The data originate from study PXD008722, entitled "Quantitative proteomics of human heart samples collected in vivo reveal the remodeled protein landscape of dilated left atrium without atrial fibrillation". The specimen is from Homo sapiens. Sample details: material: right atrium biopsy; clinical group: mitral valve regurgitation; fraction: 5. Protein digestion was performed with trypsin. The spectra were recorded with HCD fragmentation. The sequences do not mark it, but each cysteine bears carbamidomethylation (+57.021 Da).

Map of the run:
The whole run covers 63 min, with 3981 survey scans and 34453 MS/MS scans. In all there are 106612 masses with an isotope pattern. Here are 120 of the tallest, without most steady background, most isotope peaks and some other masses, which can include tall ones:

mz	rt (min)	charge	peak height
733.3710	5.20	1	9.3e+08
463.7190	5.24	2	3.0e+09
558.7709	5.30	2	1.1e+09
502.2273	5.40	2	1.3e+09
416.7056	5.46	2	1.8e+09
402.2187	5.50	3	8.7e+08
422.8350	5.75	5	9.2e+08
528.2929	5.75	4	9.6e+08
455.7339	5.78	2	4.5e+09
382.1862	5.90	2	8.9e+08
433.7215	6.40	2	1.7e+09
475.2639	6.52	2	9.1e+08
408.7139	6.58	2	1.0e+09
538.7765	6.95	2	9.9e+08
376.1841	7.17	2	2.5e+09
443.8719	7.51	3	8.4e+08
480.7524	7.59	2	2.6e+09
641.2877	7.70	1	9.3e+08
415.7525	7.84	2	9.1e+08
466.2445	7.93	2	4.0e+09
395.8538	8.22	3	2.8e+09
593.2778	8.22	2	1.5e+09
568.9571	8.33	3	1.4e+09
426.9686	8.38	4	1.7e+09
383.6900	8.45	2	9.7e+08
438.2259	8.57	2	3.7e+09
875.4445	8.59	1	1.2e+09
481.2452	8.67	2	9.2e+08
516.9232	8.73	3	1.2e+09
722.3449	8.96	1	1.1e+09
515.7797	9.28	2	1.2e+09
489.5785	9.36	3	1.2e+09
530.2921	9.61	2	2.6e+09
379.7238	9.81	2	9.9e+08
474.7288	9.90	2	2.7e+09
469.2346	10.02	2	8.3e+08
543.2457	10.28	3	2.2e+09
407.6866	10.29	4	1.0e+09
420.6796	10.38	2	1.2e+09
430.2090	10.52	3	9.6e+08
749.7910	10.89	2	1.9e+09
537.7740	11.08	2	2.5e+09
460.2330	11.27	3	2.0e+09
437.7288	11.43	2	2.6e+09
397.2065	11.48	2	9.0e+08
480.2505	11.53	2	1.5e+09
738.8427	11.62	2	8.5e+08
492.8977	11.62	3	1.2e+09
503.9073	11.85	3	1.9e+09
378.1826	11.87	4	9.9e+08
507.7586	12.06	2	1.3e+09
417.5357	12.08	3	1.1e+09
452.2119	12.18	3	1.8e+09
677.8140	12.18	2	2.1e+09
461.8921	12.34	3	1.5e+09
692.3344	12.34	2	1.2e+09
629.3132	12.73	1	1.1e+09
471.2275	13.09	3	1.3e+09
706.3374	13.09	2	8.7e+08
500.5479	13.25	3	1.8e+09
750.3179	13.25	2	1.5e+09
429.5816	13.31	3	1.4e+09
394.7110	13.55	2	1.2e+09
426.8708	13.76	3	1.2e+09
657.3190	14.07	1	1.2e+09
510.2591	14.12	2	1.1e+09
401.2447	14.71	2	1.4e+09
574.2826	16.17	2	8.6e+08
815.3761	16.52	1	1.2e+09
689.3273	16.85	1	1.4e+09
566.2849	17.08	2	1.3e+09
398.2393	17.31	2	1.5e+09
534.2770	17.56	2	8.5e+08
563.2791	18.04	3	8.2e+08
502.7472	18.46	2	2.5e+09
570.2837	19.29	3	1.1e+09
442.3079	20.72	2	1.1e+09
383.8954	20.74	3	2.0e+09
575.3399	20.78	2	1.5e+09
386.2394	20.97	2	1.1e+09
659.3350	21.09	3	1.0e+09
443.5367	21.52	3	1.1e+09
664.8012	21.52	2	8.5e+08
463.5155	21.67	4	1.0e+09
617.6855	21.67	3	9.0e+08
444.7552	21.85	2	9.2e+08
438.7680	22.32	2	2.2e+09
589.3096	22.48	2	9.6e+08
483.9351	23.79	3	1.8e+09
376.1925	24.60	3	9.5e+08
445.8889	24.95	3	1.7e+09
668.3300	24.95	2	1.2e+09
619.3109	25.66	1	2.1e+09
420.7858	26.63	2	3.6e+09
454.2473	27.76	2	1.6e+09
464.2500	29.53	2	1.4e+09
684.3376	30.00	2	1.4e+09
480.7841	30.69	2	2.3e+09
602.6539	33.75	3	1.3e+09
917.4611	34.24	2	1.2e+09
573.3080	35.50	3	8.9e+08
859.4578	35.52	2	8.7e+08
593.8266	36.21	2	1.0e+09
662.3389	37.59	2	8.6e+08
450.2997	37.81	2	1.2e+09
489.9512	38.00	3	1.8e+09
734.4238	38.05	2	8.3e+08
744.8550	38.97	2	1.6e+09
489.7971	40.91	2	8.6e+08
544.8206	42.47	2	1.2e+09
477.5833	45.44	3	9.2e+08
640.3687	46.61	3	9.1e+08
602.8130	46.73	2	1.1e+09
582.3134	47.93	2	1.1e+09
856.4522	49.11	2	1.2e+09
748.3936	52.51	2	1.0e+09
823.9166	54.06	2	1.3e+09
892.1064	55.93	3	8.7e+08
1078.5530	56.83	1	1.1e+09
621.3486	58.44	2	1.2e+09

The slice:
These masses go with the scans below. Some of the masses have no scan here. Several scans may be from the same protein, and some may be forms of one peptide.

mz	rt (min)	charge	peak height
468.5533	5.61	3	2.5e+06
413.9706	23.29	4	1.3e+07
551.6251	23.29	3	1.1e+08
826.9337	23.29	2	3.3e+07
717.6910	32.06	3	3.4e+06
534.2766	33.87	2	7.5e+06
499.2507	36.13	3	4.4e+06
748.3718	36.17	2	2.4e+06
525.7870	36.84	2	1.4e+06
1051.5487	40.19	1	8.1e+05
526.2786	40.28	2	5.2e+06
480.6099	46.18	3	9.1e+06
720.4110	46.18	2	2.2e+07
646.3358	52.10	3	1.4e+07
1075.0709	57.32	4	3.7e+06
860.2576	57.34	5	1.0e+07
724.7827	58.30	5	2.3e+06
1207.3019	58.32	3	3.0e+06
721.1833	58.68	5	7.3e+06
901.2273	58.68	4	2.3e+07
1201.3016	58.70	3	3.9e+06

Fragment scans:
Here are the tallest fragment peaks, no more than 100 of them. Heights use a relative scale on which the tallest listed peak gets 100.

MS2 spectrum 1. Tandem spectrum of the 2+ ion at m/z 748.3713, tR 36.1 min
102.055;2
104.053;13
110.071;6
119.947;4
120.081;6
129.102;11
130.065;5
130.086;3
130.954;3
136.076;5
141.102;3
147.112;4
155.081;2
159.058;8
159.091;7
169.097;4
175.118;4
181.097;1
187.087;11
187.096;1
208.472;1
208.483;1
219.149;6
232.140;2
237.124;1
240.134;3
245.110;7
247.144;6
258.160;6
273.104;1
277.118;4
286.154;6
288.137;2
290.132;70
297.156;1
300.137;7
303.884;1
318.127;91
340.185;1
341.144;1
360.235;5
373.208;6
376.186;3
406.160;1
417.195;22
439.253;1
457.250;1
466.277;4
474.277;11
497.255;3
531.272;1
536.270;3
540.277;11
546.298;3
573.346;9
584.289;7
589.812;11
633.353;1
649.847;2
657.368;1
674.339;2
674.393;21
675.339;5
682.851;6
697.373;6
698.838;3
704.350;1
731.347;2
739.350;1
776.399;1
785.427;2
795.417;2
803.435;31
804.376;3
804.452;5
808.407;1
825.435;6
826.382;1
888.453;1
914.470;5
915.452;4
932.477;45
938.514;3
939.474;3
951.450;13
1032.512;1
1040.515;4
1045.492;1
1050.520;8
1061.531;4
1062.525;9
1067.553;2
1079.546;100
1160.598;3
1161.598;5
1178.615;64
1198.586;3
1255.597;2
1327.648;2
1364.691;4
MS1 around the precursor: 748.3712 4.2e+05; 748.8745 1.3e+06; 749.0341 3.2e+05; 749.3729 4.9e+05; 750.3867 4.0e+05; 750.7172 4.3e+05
Suggested sequence: MWVFEETVNGRK
Confidence: confident
Competing matches: n/a
Protein: Glycerol-3-phosphate dehydrogenase 1-like protein (GPD1L, Q8N335)
Ions assigned: {"y9": 1079.546, "b2": 318.127, "a2": 290.132, "y10": 1178.615, "y8": 932.477, "y7": 803.435, "b3": 417.195, "y6": 674.393, "M immonium": 104.053, "y10 2+": 589.812, "y9 2+": 540.277, "y1-H2O": 129.102, "y4": 474.277, "y9-NH3": 1062.525, "y5": 573.346, "W immonium": 159.091, "int(WV-CO)": 258.160, "F immonium": 120.081, "y11 2+": 682.851, "int(VF-CO)": 219.149, "int(VF)": 247.144, "int(WV)": 286.154, "y3": 360.235, "y10-NH3": 1161.598, "y8-H2O": 914.470, "int(FE)": 277.118, "y11": 1364.691, "y9-H2O": 1061.531, "y8-NH3": 915.452, "y1": 147.112, "y10-H2O": 1160.598, "y1-NH3": 130.086, "int(VFE)": 376.186, "E immonium": 102.055, "y7-H2O": 785.427, "y11-NH3 2+": 674.339, "y4-NH3": 457.250, "y6-NH3": 657.368, "int(FEE)": 406.160, "y9-H2O 2+": 531.272}

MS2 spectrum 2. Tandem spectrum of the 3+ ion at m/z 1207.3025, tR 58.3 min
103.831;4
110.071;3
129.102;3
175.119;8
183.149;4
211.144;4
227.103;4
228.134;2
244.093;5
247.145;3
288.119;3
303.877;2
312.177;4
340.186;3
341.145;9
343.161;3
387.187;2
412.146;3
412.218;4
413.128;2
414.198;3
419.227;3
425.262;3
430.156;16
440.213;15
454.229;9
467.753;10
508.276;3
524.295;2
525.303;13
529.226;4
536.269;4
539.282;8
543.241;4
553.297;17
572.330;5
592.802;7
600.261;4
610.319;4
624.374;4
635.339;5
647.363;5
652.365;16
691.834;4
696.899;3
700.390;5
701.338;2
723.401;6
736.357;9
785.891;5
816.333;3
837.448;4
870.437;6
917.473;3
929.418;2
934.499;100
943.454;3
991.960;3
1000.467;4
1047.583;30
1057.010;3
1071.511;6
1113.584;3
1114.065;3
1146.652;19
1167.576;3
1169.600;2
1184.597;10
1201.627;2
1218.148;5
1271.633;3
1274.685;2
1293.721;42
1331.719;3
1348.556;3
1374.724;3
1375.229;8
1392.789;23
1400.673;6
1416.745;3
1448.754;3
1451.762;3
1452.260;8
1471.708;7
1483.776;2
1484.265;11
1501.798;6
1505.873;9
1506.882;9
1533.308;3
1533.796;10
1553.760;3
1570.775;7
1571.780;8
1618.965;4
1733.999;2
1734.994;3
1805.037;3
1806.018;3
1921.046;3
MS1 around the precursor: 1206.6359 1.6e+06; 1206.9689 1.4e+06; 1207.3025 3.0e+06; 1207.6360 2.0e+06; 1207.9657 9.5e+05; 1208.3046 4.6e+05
Suggested sequence: LPENVVAM[+15.9949]SNLSEAVQDADLLVFVIPHQFIHR isolated at M+2
Confidence: likely
Competing matches: LPENVVAM[+15.9949]SNLSEAVQ[+0.9840]DADLLVFVIPHQFIHR isolated at M+1 (unlikely); PLENVVAM[+15.9949]SNLSEAVQDADLLVFVIPHQFIHR isolated at M+2 (unlikely)
Protein: Glycerol-3-phosphate dehydrogenase 1-like protein (GPD1L, Q8N335)
Ions assigned (first sequence): {"y7": 934.499, "y10": 1293.721, "y8": 1047.583, "y11": 1392.789, "y9": 1146.652, "b5": 553.297, "int(QDAD)": 430.156, "b6": 652.365, "int(PENV)": 440.213, "a5": 525.303, "y7 2+": 467.753, "b11": 1184.597, "y12 13C": 1506.882, "b4": 454.229, "y12": 1505.873, "int(PEN)": 341.145, "y24 2+ 13C": 1375.229, "y1": 175.119, "int(PENVV)": 539.282, "b15 13C": 1571.780, "b15": 1570.775, "b14": 1471.708, "b7": 723.401, "b10": 1071.511, "b13": 1400.673, "b8": 870.437, "y5": 700.390, "int(EN)": 244.093, "b6-NH3": 635.339, "y4": 572.330, "y10 2+": 647.363, "y6": 837.448, "y2": 312.177, "y13": 1618.965, "int(PENVVA)": 610.319, "b2": 211.144, "b5-NH3": 536.269, "a6": 624.374, "int(PE)": 227.103, "a2": 183.149, "int(ENV)": 343.161, "int(SEA)": 288.119, "int(VF)": 247.145, "b3": 340.186, "y3": 425.262, "b12": 1271.633, "y11 2+": 696.899, "y14 13C": 1734.994, "y7-NH3": 917.473, "y6 2+": 419.227, "b15-NH3": 1553.760, "y27 2+": 1533.308, "y24 2+": 1374.724, "int(AVQD)": 414.198, "H immonium": 110.071, "b11-NH3": 1167.576, "int(NL)": 228.134, "y8 2+": 524.295, "y14": 1733.999, "int(SEAV)": 387.187}

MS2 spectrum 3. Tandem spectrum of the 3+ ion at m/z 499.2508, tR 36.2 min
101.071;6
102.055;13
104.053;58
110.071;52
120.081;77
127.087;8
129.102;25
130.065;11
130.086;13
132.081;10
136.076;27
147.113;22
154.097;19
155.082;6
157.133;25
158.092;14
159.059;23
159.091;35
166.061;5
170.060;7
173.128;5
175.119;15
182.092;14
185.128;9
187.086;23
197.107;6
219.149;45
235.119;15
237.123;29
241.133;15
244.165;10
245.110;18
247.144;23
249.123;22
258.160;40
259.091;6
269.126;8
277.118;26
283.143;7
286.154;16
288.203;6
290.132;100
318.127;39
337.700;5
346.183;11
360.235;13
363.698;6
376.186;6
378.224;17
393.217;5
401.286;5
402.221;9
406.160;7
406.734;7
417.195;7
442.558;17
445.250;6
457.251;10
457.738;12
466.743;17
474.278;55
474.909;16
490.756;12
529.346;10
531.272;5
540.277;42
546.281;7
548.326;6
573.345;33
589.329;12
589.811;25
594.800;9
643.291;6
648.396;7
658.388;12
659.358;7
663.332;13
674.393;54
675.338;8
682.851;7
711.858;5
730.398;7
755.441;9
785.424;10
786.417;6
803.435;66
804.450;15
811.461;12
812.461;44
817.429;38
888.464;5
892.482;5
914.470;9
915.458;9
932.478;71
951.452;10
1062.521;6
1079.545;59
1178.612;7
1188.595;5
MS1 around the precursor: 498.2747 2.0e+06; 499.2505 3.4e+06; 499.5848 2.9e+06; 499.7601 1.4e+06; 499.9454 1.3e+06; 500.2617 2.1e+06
Same neutral mass as scan 1, at another charge and at about the same time. Shared peaks include scan 1's y6, y7, y8, y9, y9 2+, y10, y10 2+ and y11 2+.
Suggested sequence: MWVFEETVNGRK
Confidence: confident
Competing matches: n/a
Protein: Glycerol-3-phosphate dehydrogenase 1-like protein (GPD1L, Q8N335)
Ions assigned: {"a2": 290.132, "F immonium": 120.081, "y8": 932.478, "y7": 803.435, "y9": 1079.545, "M immonium": 104.053, "y4": 474.278, "y6": 674.393, "int(VF-CO)": 219.149, "y9 2+": 540.277, "int(WV-CO)": 258.160, "b2": 318.127, "W immonium": 159.091, "y5": 573.345, "int(FE)": 277.118, "y1-H2O": 129.102, "y10 2+": 589.811, "int(VF)": 247.144, "y1": 147.113, "int(FE-CO)": 249.123, "y8 2+": 466.743, "int(WV)": 286.154, "y1-NH3": 130.086, "y3": 360.235, "E immonium": 102.055, "y8-H2O 2+": 457.738, "y7-H2O": 785.424, "y4-NH3": 457.251, "y8-H2O": 914.470, "y8-NH3": 915.458, "y7 2+": 402.221, "b3": 417.195, "int(FEE)": 406.160, "y10": 1178.612, "y11 2+": 682.851, "y9-NH3": 1062.521, "int(VFE)": 376.186, "int(EE)": 259.091, "y7-NH3": 786.417, "y9-H2O 2+": 531.272, "y7-H2O 2+": 393.217, "y6 2+": 337.700}

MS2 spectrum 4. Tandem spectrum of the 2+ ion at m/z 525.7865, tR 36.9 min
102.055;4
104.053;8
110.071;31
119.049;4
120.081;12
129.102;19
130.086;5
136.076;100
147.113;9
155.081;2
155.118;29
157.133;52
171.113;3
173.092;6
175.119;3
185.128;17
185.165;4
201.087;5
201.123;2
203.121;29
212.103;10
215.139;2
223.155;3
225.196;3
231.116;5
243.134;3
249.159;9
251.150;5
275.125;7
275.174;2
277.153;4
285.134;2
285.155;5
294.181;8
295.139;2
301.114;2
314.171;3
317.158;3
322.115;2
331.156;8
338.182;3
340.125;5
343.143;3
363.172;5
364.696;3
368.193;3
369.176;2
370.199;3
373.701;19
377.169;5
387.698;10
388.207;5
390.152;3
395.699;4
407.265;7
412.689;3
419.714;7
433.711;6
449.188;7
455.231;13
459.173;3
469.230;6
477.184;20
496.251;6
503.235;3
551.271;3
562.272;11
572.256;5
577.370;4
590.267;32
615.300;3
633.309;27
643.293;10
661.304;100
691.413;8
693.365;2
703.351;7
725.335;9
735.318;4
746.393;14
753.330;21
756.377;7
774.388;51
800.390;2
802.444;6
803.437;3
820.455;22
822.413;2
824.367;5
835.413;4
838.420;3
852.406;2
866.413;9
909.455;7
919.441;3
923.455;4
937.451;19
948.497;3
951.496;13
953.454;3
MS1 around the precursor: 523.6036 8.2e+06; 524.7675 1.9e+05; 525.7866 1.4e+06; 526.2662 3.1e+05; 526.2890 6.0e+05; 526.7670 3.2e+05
Suggested sequence: VMENGLLFK
Confidence: probable
Competing matches: n/a
Protein: Glycerol-3-phosphate dehydrogenase 1-like protein (GPD1L, Q8N335)
Ions assigned: {"a2": 203.121, "y7": 820.455, "y1-H2O": 129.102, "y8": 951.496, "F immonium": 120.081, "y1": 147.113, "y6": 691.413, "y2": 294.181, "M immonium": 104.053, "y3": 407.265, "y7-H2O": 802.444, "b2": 231.116, "y1-NH3": 130.086, "E immonium": 102.055, "y5": 577.370, "y2-NH3": 277.153, "y7-NH3": 803.437}

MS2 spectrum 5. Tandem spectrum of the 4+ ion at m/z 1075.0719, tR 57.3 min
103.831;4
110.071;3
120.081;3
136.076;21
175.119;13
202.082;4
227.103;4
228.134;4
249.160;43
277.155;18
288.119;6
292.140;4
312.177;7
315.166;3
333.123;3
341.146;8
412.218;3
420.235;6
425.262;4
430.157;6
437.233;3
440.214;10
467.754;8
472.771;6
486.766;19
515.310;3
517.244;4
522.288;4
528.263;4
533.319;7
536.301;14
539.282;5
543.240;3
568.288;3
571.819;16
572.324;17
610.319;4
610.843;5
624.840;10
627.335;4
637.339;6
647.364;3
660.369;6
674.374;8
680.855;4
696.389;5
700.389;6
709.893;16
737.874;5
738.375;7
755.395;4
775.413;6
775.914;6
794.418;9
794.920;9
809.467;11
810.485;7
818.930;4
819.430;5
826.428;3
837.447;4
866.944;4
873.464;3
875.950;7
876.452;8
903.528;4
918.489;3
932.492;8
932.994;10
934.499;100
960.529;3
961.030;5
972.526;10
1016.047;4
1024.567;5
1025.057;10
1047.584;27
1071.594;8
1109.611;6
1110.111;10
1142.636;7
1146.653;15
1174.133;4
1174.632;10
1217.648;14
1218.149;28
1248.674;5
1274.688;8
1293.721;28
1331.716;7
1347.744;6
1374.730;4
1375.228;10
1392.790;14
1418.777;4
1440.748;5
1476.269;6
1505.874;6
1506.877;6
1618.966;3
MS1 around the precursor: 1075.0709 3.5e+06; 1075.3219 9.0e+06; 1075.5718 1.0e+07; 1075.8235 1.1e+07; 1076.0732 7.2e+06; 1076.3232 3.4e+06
Suggested sequence: YLPGHKLPENVVAMSNLSEAVQDADLLVFVIPHQFIHR
Confidence: confident
Competing matches: n/a
Protein: Glycerol-3-phosphate dehydrogenase 1-like protein (GPD1L, Q8N335)
Ions assigned: {"y7": 934.499, "a2": 249.160, "y10": 1293.721, "y21 2+ 13C": 1218.149, "y8": 1047.584, "Y immonium": 136.076, "b2": 277.155, "b13 2+": 709.893, "y9": 1146.653, "y11": 1392.790, "y21 2+": 1217.648, "y1": 175.119, "b7": 809.467, "y19 2+ 13C": 1110.111, "b17 2+ 13C": 932.994, "b11 2+": 624.840, "y20 2+ 13C": 1174.632, "int(PENV)": 440.214, "y24 2+ 13C": 1375.228, "b12 2+": 674.374, "y7 2+": 467.754, "b16 2+ 13C": 876.452, "b17 2+": 932.492, "int(PEN)": 341.146, "y2": 312.177, "int(PGHKL)": 533.319, "b16 2+": 875.950, "y12 13C": 1506.877, "y12": 1505.874, "int(QDAD)": 430.157, "b14 2+ 13C": 775.914, "y5": 700.389, "b12": 1347.744, "int(SEA)": 288.119, "int(PGHK)": 420.235, "y19 2+": 1109.611, "b14 2+": 775.413, "y17 2+": 1024.567, "int(PENVV)": 539.282, "y16 2+ 13C": 961.030, "b6": 696.389, "b15 2+ 13C": 819.430, "b11": 1248.674, "int(PE)": 227.103, "y20 2+": 1174.133, "b13": 1418.777, "y6": 837.447, "int(PGH)": 292.140, "y24 2+": 1374.730, "y3": 425.262, "int(PENVVA)": 610.319, "y17-NH3 2+": 1016.047, "b16-H2O 2+": 866.944, "int(SN)": 202.082, "int(NL)": 228.134, "b15 2+": 818.930, "y13": 1618.966, "H immonium": 110.071, "int(SNL)": 315.166, "b5": 568.288, "F immonium": 120.081, "int(MSN)": 333.123, "y10 2+": 647.364, "y16 2+": 960.529}

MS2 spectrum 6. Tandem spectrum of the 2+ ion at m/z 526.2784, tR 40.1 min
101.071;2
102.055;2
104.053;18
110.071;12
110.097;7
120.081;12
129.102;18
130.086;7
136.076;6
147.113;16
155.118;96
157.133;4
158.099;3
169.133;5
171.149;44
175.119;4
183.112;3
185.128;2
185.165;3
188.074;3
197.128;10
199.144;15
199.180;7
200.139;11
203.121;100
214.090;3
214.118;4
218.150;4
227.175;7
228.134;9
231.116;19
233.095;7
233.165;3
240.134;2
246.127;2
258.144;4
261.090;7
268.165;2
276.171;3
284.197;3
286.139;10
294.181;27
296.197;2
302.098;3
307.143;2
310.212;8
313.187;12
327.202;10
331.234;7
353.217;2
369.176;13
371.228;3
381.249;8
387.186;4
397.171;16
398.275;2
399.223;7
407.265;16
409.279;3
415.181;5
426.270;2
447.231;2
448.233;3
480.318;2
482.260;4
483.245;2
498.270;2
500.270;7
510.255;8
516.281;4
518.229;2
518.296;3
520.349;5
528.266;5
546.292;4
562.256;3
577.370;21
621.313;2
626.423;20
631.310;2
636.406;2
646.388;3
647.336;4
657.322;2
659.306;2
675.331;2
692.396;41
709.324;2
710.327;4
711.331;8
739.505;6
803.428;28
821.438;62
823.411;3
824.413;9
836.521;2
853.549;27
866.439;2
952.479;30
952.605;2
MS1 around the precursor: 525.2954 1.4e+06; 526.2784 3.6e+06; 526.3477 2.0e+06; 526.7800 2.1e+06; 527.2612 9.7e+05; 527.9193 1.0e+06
Compared with scan 4, the neutral mass is about 0.98 Da heavier. Shared peaks include scan 4's b2, y1, y2, y3 and y5. Shifted by that mass: scan 4's y6 to 692.396, y7 to 821.438, y8 to 952.479.
Suggested sequence: VMEN[+0.9840]GLLFK
Confidence: confident
Competing matches: n/a
Protein: Glycerol-3-phosphate dehydrogenase 1-like protein (GPD1L, Q8N335)
Ions assigned: {"a2": 203.121, "y7": 821.438, "y6": 692.396, "y8": 952.479, "y7-H2O": 803.428, "y2": 294.181, "y5": 577.370, "b2": 231.116, "M immonium": 104.053, "y1-H2O": 129.102, "y3": 407.265, "y1": 147.113, "F immonium": 120.081, "int(N[+0.9840]GL)": 286.139, "y1-NH3": 130.086, "int(LL)": 227.175, "int(LL-CO)": 199.180, "int(ME)": 261.090, "int(ME-CO)": 233.095, "int(N[+0.9840]GLL)": 399.223, "int(EN[+0.9840]GL)": 415.181, "y4": 520.349, "y2-H2O": 276.171, "int(EN[+0.9840]G)": 302.098, "int(GLL)": 284.197, "E immonium": 102.055}

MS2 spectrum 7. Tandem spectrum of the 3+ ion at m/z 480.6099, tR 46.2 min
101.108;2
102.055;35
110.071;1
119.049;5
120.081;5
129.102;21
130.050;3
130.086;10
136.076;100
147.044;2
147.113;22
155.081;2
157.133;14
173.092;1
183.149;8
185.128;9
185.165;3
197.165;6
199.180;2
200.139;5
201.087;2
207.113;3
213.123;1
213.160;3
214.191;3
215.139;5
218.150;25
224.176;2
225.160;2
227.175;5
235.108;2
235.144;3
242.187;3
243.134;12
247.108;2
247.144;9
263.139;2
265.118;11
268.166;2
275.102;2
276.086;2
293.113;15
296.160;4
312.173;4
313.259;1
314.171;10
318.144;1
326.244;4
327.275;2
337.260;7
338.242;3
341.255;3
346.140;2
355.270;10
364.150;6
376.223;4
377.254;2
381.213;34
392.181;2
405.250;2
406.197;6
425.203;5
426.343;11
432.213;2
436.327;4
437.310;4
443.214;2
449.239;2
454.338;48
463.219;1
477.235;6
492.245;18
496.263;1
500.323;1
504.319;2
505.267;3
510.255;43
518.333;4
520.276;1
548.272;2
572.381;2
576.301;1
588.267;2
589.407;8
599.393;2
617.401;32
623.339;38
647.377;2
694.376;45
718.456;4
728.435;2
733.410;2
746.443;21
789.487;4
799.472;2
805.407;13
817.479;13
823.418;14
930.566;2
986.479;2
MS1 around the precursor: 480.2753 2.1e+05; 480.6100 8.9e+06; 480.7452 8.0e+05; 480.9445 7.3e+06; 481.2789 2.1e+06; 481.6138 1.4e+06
Suggested sequence: KLLVYEALEYAK
Confidence: confident
Competing matches: n/a
Protein: Regulator of microtubule dynamics protein 1 (RMDN1, Q96DB5)
Ions assigned: {"Y immonium": 136.076, "b4": 454.338, "y6": 694.376, "y4": 510.255, "y5": 623.339, "E immonium": 102.055, "y3": 381.213, "b5": 617.401, "y2": 218.150, "y1": 147.113, "b6": 746.443, "y1-H2O": 129.102, "y4-H2O": 492.245, "int(YE)": 293.113, "y7": 823.418, "int(AL-CO)": 157.133, "b7": 817.479, "y7-H2O": 805.407, "int(LE)": 243.134, "a4": 426.343, "int(YE-CO)": 265.118, "y1-NH3": 130.086, "int(EAL)": 314.171, "b3": 355.270, "int(AL)": 185.128, "a5": 589.407, "b3-H2O": 337.260, "int(YEA)": 364.150, "int(LEY)": 406.197, "int(YEAL)": 477.235, "int(LE-CO)": 215.139, "int(LL)": 227.175, "y2-H2O": 200.139, "y5 2+": 312.173, "int(LVY)": 376.223, "b4-H2O": 436.327, "int(EAL-H2O)": 296.160, "b4-NH3": 437.310, "a7": 789.487, "int(LLV)": 326.244, "a2": 214.191, "int(LVYE)": 505.267, "b2": 242.187, "int(LV)": 213.160, "int(YA-CO)": 207.113, "int(LV-CO)": 185.165, "int(VY-CO)": 235.144, "b3-NH3": 338.242, "b2-H2O": 224.176, "int(YE-H2O)": 275.102, "y8": 986.479, "int(VY)": 263.139, "int(EA)": 201.087, "int(VYE)": 392.181, "int(YEA-H2O)": 346.140, "int(YA)": 235.108, "b7-H2O": 799.472, "int(EALE)": 443.214, "int(LL-CO)": 199.180, "b5-H2O": 599.393, "a1": 101.108, "a3": 327.275, "b6-H2O": 728.435, "b2-NH3": 225.160, "b8": 930.566, "int(VYEA)": 463.219, "int(EA-CO)": 173.092}

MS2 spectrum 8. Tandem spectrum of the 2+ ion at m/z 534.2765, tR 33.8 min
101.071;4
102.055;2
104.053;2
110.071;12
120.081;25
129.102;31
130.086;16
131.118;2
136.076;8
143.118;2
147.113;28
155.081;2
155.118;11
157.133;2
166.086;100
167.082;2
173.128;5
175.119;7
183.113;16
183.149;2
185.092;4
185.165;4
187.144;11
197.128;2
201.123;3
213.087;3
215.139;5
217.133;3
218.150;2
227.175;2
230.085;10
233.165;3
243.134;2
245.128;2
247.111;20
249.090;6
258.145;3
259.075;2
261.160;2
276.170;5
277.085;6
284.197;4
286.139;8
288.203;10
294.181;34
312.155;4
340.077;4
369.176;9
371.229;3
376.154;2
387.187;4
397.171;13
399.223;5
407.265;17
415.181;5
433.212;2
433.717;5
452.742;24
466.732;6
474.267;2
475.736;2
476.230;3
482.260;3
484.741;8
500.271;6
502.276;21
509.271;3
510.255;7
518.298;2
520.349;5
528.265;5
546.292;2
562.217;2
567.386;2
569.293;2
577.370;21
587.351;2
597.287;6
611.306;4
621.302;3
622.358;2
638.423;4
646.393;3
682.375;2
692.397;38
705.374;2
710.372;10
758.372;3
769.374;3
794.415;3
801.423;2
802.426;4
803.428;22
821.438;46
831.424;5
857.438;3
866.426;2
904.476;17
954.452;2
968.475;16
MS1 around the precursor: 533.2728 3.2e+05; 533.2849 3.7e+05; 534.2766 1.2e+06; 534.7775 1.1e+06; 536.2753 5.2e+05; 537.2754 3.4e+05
Against scan 6, the neutral mass is about 16.00 Da heavier. Recurring here: that scan's y1, y2, y3, y4, y5, y6 and y7. Moved by the same mass: scan 6's b2 to 247.111, y8 to 968.475.
Suggested sequence: VM[+15.9949]EN[+0.9840]GLLFK
Confidence: confident
Competing matches: n/a
Protein: Glycerol-3-phosphate dehydrogenase 1-like protein (GPD1L, Q8N335)
Ions assigned: {"y7": 821.438, "y6": 692.397, "y2": 294.181, "y1-H2O": 129.102, "y1": 147.113, "F immonium": 120.081, "y8-CH4SO 2+": 452.742, "y7-H2O": 803.428, "precursor-CH4SO 2+": 502.276, "y5": 577.370, "b2": 247.111, "y3": 407.265, "y8-CH4SO": 904.476, "y1-NH3": 130.086, "b2-CH4SO": 183.113, "y8": 968.475, "b7-CH4SO": 710.372, "y8 2+": 484.741, "int(N[+0.9840]GL)": 286.139, "b6-CH4SO": 597.287, "y4": 520.349, "int(EN[+0.9840]GL)": 415.181, "int(N[+0.9840]GLL)": 399.223, "y2-H2O": 276.170, "b3-CH4SO": 312.155, "int(GLL)": 284.197, "b8-CH4SO": 857.438, "y8-NH3 2+": 476.230, "E immonium": 102.055, "y8-H2O 2+": 475.736, "M immonium": 104.053, "b3": 376.154}

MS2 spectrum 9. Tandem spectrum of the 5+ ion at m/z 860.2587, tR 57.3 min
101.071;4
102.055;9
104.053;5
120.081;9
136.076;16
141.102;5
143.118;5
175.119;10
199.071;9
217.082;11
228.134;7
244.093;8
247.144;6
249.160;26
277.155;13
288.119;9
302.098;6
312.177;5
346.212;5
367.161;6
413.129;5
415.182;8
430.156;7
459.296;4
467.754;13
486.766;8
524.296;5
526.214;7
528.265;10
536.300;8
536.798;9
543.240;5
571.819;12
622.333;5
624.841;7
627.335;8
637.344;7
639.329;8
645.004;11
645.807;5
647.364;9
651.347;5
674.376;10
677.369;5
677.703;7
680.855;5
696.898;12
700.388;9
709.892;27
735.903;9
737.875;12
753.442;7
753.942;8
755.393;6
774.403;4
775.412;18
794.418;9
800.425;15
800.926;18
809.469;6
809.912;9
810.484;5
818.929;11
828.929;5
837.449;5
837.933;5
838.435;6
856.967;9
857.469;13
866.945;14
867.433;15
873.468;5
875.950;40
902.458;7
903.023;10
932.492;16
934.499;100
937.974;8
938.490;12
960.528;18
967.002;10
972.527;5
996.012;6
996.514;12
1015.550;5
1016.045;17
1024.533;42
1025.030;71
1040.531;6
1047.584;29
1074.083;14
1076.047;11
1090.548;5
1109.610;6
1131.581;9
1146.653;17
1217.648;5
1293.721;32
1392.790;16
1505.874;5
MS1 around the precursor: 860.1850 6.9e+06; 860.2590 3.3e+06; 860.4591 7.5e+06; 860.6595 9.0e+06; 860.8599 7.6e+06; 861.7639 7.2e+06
Same neutral mass as scan 5, in a different charge state and at about the same time. The peaks in common include that scan's y9, y10, y10 2+, y11, y12, y16 2+, y19 2+ and y21 2+.
Suggested sequence: YLPGHKLPENVVAMSNLSEAVQDADLLVFVIPHQFIHR
Confidence: confident
Competing matches: n/a
Protein: Glycerol-3-phosphate dehydrogenase 1-like protein (GPD1L, Q8N335)
Ions assigned: {"y7": 934.499, "b16 2+": 875.950, "y10": 1293.721, "y8": 1047.584, "b13 2+": 709.892, "a2": 249.160, "y16 2+": 960.528, "b14 2+": 775.412, "y17-NH3 2+": 1016.045, "y9": 1146.653, "b17 2+": 932.492, "Y immonium": 136.076, "y11": 1392.790, "b16-NH3 2+": 867.433, "b16-H2O 2+": 866.945, "y18 2+": 1074.083, "b2": 277.155, "y7 2+": 467.754, "y11 2+": 696.898, "b15 2+": 818.929, "int(SE)": 217.082, "b20 2+": 1076.047, "b12 2+": 674.376, "b18-H2O 2+": 967.002, "y15 2+": 903.023, "y1": 175.119, "E immonium": 102.055, "y10 2+": 647.364, "int(SE-H2O)": 199.071, "F immonium": 120.081, "int(SEA)": 288.119, "y5": 700.388, "int(DADL)": 415.182, "int(EN)": 244.093, "y12 2+ 13C": 753.942, "int(QDAD)": 430.156, "y12 2+": 753.442, "int(NL)": 228.134, "b11 2+": 624.841, "int(VF)": 247.144, "int(DAD)": 302.098, "y19 2+": 1109.610, "b19 2+": 1040.531, "b7": 809.469, "y2": 312.177, "y12": 1505.874, "y6": 837.449, "y21 2+": 1217.648, "y17-H2O 2+": 1015.550, "a3": 346.212, "M immonium": 104.053, "y8 2+": 524.296, "Q immonium": 101.071, "int(LVFV)": 459.296}

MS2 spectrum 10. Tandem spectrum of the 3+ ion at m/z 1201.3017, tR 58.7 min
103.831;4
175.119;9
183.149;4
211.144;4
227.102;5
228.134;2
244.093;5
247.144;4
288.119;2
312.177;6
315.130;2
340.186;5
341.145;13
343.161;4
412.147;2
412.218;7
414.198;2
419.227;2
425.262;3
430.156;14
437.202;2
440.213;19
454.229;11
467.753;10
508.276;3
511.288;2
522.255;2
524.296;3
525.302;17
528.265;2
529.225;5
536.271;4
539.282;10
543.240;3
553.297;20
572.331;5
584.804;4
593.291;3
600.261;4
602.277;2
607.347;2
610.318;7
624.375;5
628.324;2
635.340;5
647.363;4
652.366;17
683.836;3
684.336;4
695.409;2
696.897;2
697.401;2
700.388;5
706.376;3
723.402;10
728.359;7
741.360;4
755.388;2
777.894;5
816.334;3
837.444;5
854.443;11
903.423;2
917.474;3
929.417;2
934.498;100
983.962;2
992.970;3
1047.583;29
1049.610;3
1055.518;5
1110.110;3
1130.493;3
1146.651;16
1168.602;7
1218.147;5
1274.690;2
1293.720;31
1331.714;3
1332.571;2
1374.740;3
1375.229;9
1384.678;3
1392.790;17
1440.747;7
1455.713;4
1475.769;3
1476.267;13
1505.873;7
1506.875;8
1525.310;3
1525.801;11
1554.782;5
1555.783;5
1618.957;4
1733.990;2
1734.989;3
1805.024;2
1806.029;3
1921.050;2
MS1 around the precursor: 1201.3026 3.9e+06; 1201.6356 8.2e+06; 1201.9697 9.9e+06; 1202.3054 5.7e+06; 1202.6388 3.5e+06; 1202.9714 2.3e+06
Relative to scan 9, the neutral mass is about 695.37 Da lighter. Recurring here: scan 9's y8, y8 2+, y9, y10, y10 2+, y11, y11 2+ and y12.
Suggested sequence: LPENVVAMSNLSEAVQDADLLVFVIPHQFIHR
Confidence: confident
Competing matches: n/a
Protein: Glycerol-3-phosphate dehydrogenase 1-like protein (GPD1L, Q8N335)
Ions assigned: {"y7": 934.498, "y10": 1293.720, "y8": 1047.583, "b5": 553.297, "int(PENV)": 440.213, "b6": 652.366, "y11": 1392.790, "a5": 525.302, "y9": 1146.651, "int(QDAD)": 430.156, "int(PEN)": 341.145, "b8": 854.443, "b4": 454.229, "y7 2+": 467.753, "b7": 723.402, "int(PENVV)": 539.282, "y1": 175.119, "y12 13C": 1506.875, "int(PENVVA)": 610.318, "b11": 1168.602, "y12": 1505.873, "y2": 312.177, "b10": 1055.518, "y5": 700.388, "b15 13C": 1555.783, "b6-NH3": 635.340, "a6": 624.375, "y4": 572.331, "b15": 1554.782, "int(EN)": 244.093, "b3": 340.186, "int(PE)": 227.102, "y6": 837.444, "b14": 1455.713, "b2": 211.144, "b5-NH3": 536.271, "y10 2+": 647.363, "a2": 183.149, "y13": 1618.957, "int(VF)": 247.144, "int(ENV)": 343.161, "b13": 1384.678, "y26 2+": 1475.769, "y15 13C": 1806.029, "y3": 425.262, "y14 13C": 1734.989, "y27 2+": 1525.310, "y7-NH3": 917.474, "y8 2+": 524.296, "b7-NH3": 706.376, "int(SEA)": 288.119, "y15": 1805.024, "y11 2+ 13C": 697.401, "b4-NH3": 437.202, "y6 2+": 419.227, "y11 2+": 696.897, "y14": 1733.990, "int(NL)": 228.134, "int(AVQD)": 414.198, "int(QDA)": 315.130, "a7": 695.409}

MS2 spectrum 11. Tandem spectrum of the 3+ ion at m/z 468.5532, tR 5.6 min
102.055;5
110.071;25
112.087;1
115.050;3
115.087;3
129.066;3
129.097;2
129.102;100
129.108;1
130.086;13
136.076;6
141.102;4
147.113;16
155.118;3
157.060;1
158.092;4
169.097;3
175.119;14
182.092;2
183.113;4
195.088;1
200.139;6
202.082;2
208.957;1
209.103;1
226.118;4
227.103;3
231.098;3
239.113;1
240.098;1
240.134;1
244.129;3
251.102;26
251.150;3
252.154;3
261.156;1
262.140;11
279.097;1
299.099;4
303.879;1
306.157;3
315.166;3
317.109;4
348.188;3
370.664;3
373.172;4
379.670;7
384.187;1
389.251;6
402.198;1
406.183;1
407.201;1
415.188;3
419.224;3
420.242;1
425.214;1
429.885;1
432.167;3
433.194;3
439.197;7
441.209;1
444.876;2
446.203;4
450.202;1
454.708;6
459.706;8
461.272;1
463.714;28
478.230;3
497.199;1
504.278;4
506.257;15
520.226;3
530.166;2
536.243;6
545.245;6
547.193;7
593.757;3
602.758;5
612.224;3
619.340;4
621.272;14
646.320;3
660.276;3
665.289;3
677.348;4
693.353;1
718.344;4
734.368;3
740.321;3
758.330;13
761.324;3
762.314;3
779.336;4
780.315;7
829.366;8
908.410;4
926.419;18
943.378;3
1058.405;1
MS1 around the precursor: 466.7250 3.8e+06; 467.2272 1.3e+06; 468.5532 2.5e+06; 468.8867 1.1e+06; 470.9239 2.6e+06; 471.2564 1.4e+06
Suggested sequence: AKDYPAHTEEDK
Confidence: confident
Competing matches: n/a
Protein: Regulator of microtubule dynamics protein 1 (RMDN1, Q96DB5)
Ions assigned: {"y1-H2O": 129.102, "y8 2+": 463.714, "H immonium": 110.071, "y8": 926.419, "y1": 147.113, "y5": 621.272, "y1-NH3": 130.086, "y6": 758.330, "y2": 262.140, "y7": 829.366, "y6 2+": 379.670, "y8-H2O 2+": 454.708, "b2": 200.139, "Y immonium": 136.076, "y9-H2O 2+": 536.243, "y9 2+": 545.245, "E immonium": 102.055, "y10 2+": 602.758, "b2-NH3": 183.113, "y3-H2O": 373.172, "y8-H2O": 908.410, "y6-H2O 2+": 370.664, "b4": 478.230, "b3": 315.166, "int(PAHTEE)": 665.289, "y6-H2O": 740.321, "y2-H2O": 244.129, "y7 2+": 415.188, "y10-H2O 2+": 593.757, "y4": 520.226, "int(PAH)": 306.157, "b6": 646.320, "y11 3+": 444.876, "y7-H2O 2+": 406.183, "int(PAHT)": 407.201, "int(HTEE)": 497.199}

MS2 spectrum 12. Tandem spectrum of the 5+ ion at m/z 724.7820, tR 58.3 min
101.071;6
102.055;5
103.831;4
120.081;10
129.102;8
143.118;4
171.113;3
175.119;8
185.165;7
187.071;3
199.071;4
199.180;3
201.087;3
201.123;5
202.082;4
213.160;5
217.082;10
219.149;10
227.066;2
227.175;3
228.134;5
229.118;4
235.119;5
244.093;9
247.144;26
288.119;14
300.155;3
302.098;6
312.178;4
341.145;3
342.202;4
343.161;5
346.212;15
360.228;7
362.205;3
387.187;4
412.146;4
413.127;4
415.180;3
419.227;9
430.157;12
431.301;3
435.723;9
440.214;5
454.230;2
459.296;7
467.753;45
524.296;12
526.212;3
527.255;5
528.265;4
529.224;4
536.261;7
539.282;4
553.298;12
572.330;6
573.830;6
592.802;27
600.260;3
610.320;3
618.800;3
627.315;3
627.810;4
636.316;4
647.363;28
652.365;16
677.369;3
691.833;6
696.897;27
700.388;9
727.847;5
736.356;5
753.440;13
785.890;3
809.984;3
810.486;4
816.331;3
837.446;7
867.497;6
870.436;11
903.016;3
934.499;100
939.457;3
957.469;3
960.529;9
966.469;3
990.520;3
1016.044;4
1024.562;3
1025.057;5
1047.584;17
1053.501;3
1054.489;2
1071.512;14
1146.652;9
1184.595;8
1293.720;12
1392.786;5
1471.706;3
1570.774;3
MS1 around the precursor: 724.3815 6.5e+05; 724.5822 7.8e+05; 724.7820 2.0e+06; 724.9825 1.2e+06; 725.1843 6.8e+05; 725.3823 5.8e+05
Suggested sequence: LPENVVAM[+15.9949]SNLSEAVQDADLLVFVIPHQFIHR isolated at M+2
Confidence: probable
Competing matches: PLENVVAM[+15.9949]SNLSEAVQDADLLVFVIPHQFIHR isolated at M+2 (unlikely)
Two adjacent residues could be the other way round.
Protein: Glycerol-3-phosphate dehydrogenase 1-like protein (GPD1L, Q8N335)
Ions assigned (first sequence): {"y7": 934.499, "y7 2+": 467.753, "y10 2+": 647.363, "y11 2+": 696.897, "int(VF)": 247.144, "y8": 1047.584, "b6": 652.365, "int(VFV)": 346.212, "int(SEA)": 288.119, "b10": 1071.512, "y12 2+": 753.440, "y10": 1293.720, "y8 2+": 524.296, "b5": 553.298, "int(QDAD)": 430.157, "b8": 870.436, "int(VF-CO)": 219.149, "int(SE)": 217.082, "F immonium": 120.081, "y5": 700.388, "y6 2+": 419.227, "int(EN)": 244.093, "y16 2+": 960.529, "y9": 1146.652, "b11": 1184.595, "y1": 175.119, "int(LVFV)": 459.296, "int(LVF)": 360.228, "y6": 837.446, "int(LV-CO)": 185.165, "Q immonium": 101.071, "y9 2+": 573.830, "int(DAD)": 302.098, "y14 2+": 867.497, "y4": 572.330, "int(PENV)": 440.214, "int(PH)": 235.119, "int(NL)": 228.134, "y17 2+ 13C": 1025.057, "int(LV)": 213.160, "y11": 1392.786, "int(LS)": 201.123, "E immonium": 102.055, "int(ENV)": 343.161, "int(PENVV)": 539.282, "y2": 312.178, "int(SN)": 202.082, "int(VA-CO)": 143.118, "int(DLL)": 342.202, "y17-NH3 2+": 1016.044, "int(SEAV)": 387.187, "int(DL)": 229.118, "y13 2+ 13C": 810.486, "int(SE-H2O)": 199.071, "y13 2+": 809.984, "b14": 1471.706, "int(DA)": 187.071, "y17 2+": 1024.562, "int(DADL)": 415.180, "int(LL)": 227.175, "int(EA)": 201.087, "int(EAV)": 300.155, "int(VA)": 171.113, "int(LL-CO)": 199.180, "b10-H2O": 1053.501, "y15 2+": 903.016, "int(PENVVA)": 610.320, "b9": 957.469, "b9-H2O": 939.457, "int(PEN)": 341.145, "b15": 1570.774, "b4": 454.230, "b10-NH3": 1054.489}

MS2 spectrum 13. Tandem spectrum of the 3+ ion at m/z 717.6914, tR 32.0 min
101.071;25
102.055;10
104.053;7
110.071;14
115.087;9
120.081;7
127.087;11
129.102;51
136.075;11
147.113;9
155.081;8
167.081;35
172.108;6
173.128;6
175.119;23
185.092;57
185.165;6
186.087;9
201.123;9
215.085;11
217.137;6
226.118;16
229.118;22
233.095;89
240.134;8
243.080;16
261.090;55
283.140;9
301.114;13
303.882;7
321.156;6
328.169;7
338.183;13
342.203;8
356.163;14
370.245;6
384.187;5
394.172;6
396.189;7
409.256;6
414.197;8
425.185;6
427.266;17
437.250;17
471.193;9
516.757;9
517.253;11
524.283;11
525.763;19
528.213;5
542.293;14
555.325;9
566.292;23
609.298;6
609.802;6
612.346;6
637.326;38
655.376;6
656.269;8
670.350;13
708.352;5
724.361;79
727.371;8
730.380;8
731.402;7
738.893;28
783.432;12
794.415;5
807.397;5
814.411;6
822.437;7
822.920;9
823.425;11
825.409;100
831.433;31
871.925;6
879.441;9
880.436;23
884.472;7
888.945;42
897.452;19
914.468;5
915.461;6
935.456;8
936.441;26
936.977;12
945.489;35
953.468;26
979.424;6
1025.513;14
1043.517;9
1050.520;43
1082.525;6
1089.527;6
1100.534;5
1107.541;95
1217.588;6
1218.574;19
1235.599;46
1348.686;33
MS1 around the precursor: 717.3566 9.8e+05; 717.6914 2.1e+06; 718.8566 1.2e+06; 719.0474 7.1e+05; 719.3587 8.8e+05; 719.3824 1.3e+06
Suggested sequence: EMLN[+0.9840]GQKLQGPQTSAEVYR isolated at M+1
Confidence: probable
Competing matches: n/a
Protein: Glycerol-3-phosphate dehydrogenase 1-like protein (GPD1L, Q8N335)
Ions assigned: {"y7": 825.409, "y10": 1107.541, "a2": 233.095, "y6": 724.361, "b2": 261.090, "y11": 1235.599, "y9": 1050.520, "y16 2+": 888.945, "y5": 637.326, "y17 2+": 945.489, "y12": 1348.686, "y15 2+": 831.433, "y13 2+": 738.893, "y8": 953.468, "y8-NH3": 936.441, "Q immonium": 101.071, "y4": 566.292, "y16-NH3 2+": 880.436, "y1": 175.119, "int(LN[+0.9840])": 229.118, "y11-NH3": 1218.574, "y9 2+": 525.763, "b8-H2O": 897.452, "y3": 437.250, "int(GQKL)": 427.266, "int(PQ)": 226.118, "b2-H2O": 243.080, "b9-H2O": 1025.513, "b3-H2O": 356.163, "int(N[+0.9840]GQ)": 301.114, "y2": 338.183, "y17-NH3 2+": 936.977, "int(GP-CO)": 127.087, "y15-NH3 2+ 13C": 823.425, "y9-NH3 2+": 517.253, "Y immonium": 136.075, "a1": 102.055, "b4-H2O": 471.193, "int(LN[+0.9840]-CO)": 201.123, "y15-NH3 2+": 822.920, "y9-H2O 2+": 516.757, "int(QGP)": 283.140, "b9": 1043.517, "int(GQ)": 186.087, "int(LN[+0.9840]GQ)": 414.197, "y8-H2O": 935.456, "y13-NH3 2+": 730.380, "int(GP)": 155.081, "b6-H2O": 656.269, "M immonium": 104.053, "b10-H2O": 1082.525, "y11-H2O": 1217.588, "y11-H2O 2+ 13C": 609.802, "y2-NH3": 321.156, "y10-H2O": 1089.527, "b8": 915.461, "int(QKL)": 370.245, "y11-H2O 2+": 609.298, "b10": 1100.534, "b5-H2O": 528.213, "int(GPQT)": 384.187, "y7-H2O": 807.397, "y14-NH3 2+": 794.415}

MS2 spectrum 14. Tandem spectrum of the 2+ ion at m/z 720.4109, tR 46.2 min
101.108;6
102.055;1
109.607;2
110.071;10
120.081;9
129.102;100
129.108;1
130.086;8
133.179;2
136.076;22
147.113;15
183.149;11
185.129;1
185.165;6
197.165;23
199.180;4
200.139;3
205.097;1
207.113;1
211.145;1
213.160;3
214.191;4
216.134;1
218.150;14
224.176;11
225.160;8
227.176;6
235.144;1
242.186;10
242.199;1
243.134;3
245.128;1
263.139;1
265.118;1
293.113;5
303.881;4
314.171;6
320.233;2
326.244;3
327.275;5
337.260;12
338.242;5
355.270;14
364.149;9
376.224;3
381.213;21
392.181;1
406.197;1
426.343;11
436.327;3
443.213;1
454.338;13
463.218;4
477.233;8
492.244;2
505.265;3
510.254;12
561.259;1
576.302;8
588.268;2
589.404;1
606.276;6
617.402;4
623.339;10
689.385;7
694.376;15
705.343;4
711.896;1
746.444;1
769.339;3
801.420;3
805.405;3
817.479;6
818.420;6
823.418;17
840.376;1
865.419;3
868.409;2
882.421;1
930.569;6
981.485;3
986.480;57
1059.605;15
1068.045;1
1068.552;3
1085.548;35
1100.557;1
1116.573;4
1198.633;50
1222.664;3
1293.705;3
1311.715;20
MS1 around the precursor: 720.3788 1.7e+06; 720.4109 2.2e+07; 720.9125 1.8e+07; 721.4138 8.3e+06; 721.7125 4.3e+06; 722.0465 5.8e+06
Same neutral mass as scan 7, at another charge and at about the same time. Recurring here: scan 7's y1, y2, y3, y4, y5, y6, y7 and y8.
Suggested sequence: KLLVYEALEYAK
Confidence: confident
Competing matches: n/a
Protein: Regulator of microtubule dynamics protein 1 (RMDN1, Q96DB5)
Ions assigned: {"y1-H2O": 129.102, "y8": 986.480, "y10": 1198.633, "y9": 1085.548, "Y immonium": 136.076, "y3": 381.213, "y11": 1311.715, "y7": 823.418, "y6": 694.376, "y1": 147.113, "b9": 1059.605, "y2": 218.150, "b3": 355.270, "b4": 454.338, "b3-H2O": 337.260, "y4": 510.254, "a4": 426.343, "b2-H2O": 224.176, "b2": 242.186, "y5": 623.339, "int(YEA)": 364.149, "y1-NH3": 130.086, "int(YEAL)": 477.233, "b2-NH3": 225.160, "int(LV-CO)": 185.165, "int(LL)": 227.176, "b7": 817.479, "int(EAL)": 314.171, "b8": 930.569, "a1": 101.108, "a3": 327.275, "b3-NH3": 338.242, "int(YE)": 293.113, "a2": 214.191, "int(VYEA)": 463.218, "b5": 617.402, "int(LL-CO)": 199.180, "int(LV)": 213.160, "b11": 1293.705, "b10": 1222.664, "int(LVYE)": 505.265, "int(LLV)": 326.244, "y2-H2O": 200.139, "b4-H2O": 436.327, "y7-H2O": 805.405, "int(LVY)": 376.224, "int(LE)": 243.134, "y4-H2O": 492.244, "precursor-NH3 2+": 711.896, "int(LEY)": 406.197, "int(EALE)": 443.213, "b6": 746.444, "int(VY-CO)": 235.144, "int(VYE)": 392.181, "a5": 589.404, "int(VY)": 263.139, "int(AL)": 185.129, "int(YE-CO)": 265.118, "E immonium": 102.055}

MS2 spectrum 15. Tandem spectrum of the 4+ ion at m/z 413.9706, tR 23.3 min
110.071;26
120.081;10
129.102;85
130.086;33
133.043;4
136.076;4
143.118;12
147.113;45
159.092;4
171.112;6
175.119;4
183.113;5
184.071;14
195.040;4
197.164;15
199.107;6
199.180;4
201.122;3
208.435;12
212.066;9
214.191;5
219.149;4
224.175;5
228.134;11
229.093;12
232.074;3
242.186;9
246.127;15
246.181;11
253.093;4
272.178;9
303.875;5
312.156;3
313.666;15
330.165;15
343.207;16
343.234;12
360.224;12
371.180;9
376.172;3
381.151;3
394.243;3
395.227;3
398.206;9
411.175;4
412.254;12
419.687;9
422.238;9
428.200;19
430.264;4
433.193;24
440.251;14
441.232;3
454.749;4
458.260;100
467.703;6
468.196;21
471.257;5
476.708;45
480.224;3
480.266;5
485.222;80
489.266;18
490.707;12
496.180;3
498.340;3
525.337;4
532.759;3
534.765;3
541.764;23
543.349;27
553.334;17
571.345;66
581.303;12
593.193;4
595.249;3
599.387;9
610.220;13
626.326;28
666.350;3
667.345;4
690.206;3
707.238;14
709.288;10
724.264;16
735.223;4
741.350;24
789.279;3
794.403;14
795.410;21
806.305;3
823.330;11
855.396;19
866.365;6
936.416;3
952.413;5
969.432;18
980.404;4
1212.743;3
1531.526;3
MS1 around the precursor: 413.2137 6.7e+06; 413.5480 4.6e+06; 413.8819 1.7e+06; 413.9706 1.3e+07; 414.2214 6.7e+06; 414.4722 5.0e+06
Suggested sequence: KLTDIINNDHENVK
Confidence: confident
Competing matches: n/a
Protein: Glycerol-3-phosphate dehydrogenase 1-like protein (GPD1L, Q8N335)
Ions assigned: {"b4": 458.260, "y1-H2O": 129.102, "y8 2+": 485.222, "b5": 571.345, "y8-NH3 2+": 476.708, "y1": 147.113, "y1-NH3": 130.086, "y5": 626.326, "a5": 543.349, "H immonium": 110.071, "y6": 741.350, "y9 2+": 541.764, "y7 2+": 428.200, "y7": 855.396, "y4": 489.266, "y8": 969.432, "b5-H2O": 553.334, "y5 2+": 313.666, "int(LTD)": 330.165, "b4-H2O": 440.251, "y3": 360.224, "b3": 343.234, "int(NN)": 229.093, "int(IN)": 228.134, "y2": 246.181, "b2": 242.186, "y6 2+": 371.180, "y7-NH3 2+": 419.687, "y8-NH3": 952.413, "y4-H2O": 471.257, "a2": 214.191, "b2-H2O": 224.175, "int(DH)": 253.093, "a4": 430.264, "int(HEN)": 381.151, "int(NDHE)": 496.180, "b4-NH3": 441.232, "y9-H2O 2+": 532.759, "int(LTD-H2O)": 312.156}

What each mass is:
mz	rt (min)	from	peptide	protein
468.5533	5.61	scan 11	AKDYPAHTEEDK	RMDN1
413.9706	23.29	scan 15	KLTDIINNDHENVK	GPD1L
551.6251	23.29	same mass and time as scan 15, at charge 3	KLTDIINNDHENVK	GPD1L
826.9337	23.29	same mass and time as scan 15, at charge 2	KLTDIINNDHENVK	GPD1L
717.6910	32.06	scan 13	EMLN[+0.9840]GQKLQGPQTSAEVYR isolated at M+1	GPD1L
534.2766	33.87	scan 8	VM[+15.9949]EN[+0.9840]GLLFK	GPD1L
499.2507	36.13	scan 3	MWVFEETVNGRK	GPD1L
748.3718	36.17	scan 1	MWVFEETVNGRK	GPD1L
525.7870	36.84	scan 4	VMENGLLFK	GPD1L
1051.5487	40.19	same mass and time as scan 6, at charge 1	VMEN[+0.9840]GLLFK	GPD1L
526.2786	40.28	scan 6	VMEN[+0.9840]GLLFK	GPD1L
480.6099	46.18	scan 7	KLLVYEALEYAK	RMDN1
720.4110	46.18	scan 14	KLLVYEALEYAK	RMDN1
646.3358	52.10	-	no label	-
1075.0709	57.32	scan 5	YLPGHKLPENVVAMSNLSEAVQDADLLVFVIPHQFIHR	GPD1L
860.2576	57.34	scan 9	YLPGHKLPENVVAMSNLSEAVQDADLLVFVIPHQFIHR	GPD1L
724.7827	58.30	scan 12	LPENVVAM[+15.9949]SNLSEAVQDADLLVFVIPHQFIHR isolated at M+2	GPD1L
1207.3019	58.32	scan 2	LPENVVAM[+15.9949]SNLSEAVQDADLLVFVIPHQFIHR isolated at M+2 (uncertain)	GPD1L
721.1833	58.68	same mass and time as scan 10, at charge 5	LPENVVAMSNLSEAVQDADLLVFVIPHQFIHR	GPD1L
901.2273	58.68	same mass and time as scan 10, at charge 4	LPENVVAMSNLSEAVQDADLLVFVIPHQFIHR	GPD1L
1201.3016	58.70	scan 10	LPENVVAMSNLSEAVQDADLLVFVIPHQFIHR	GPD1L

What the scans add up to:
- Scans 1, 2, 3, 4, 5, 6, 8, 9, 10, 12, 13 and 15: 6 peptides of Glycerol-3-phosphate dehydrogenase 1-like protein (GPD1L, Q8N335). These scans cover residues 40-102, 172-180 and 292-310 of its 351 residues.
- Scans 7, 11 and 14: 2 peptides of Regulator of microtubule dynamics protein 1 (RMDN1, Q96DB5). These scans cover residues 140-151 and 286-297 of its 314 residues.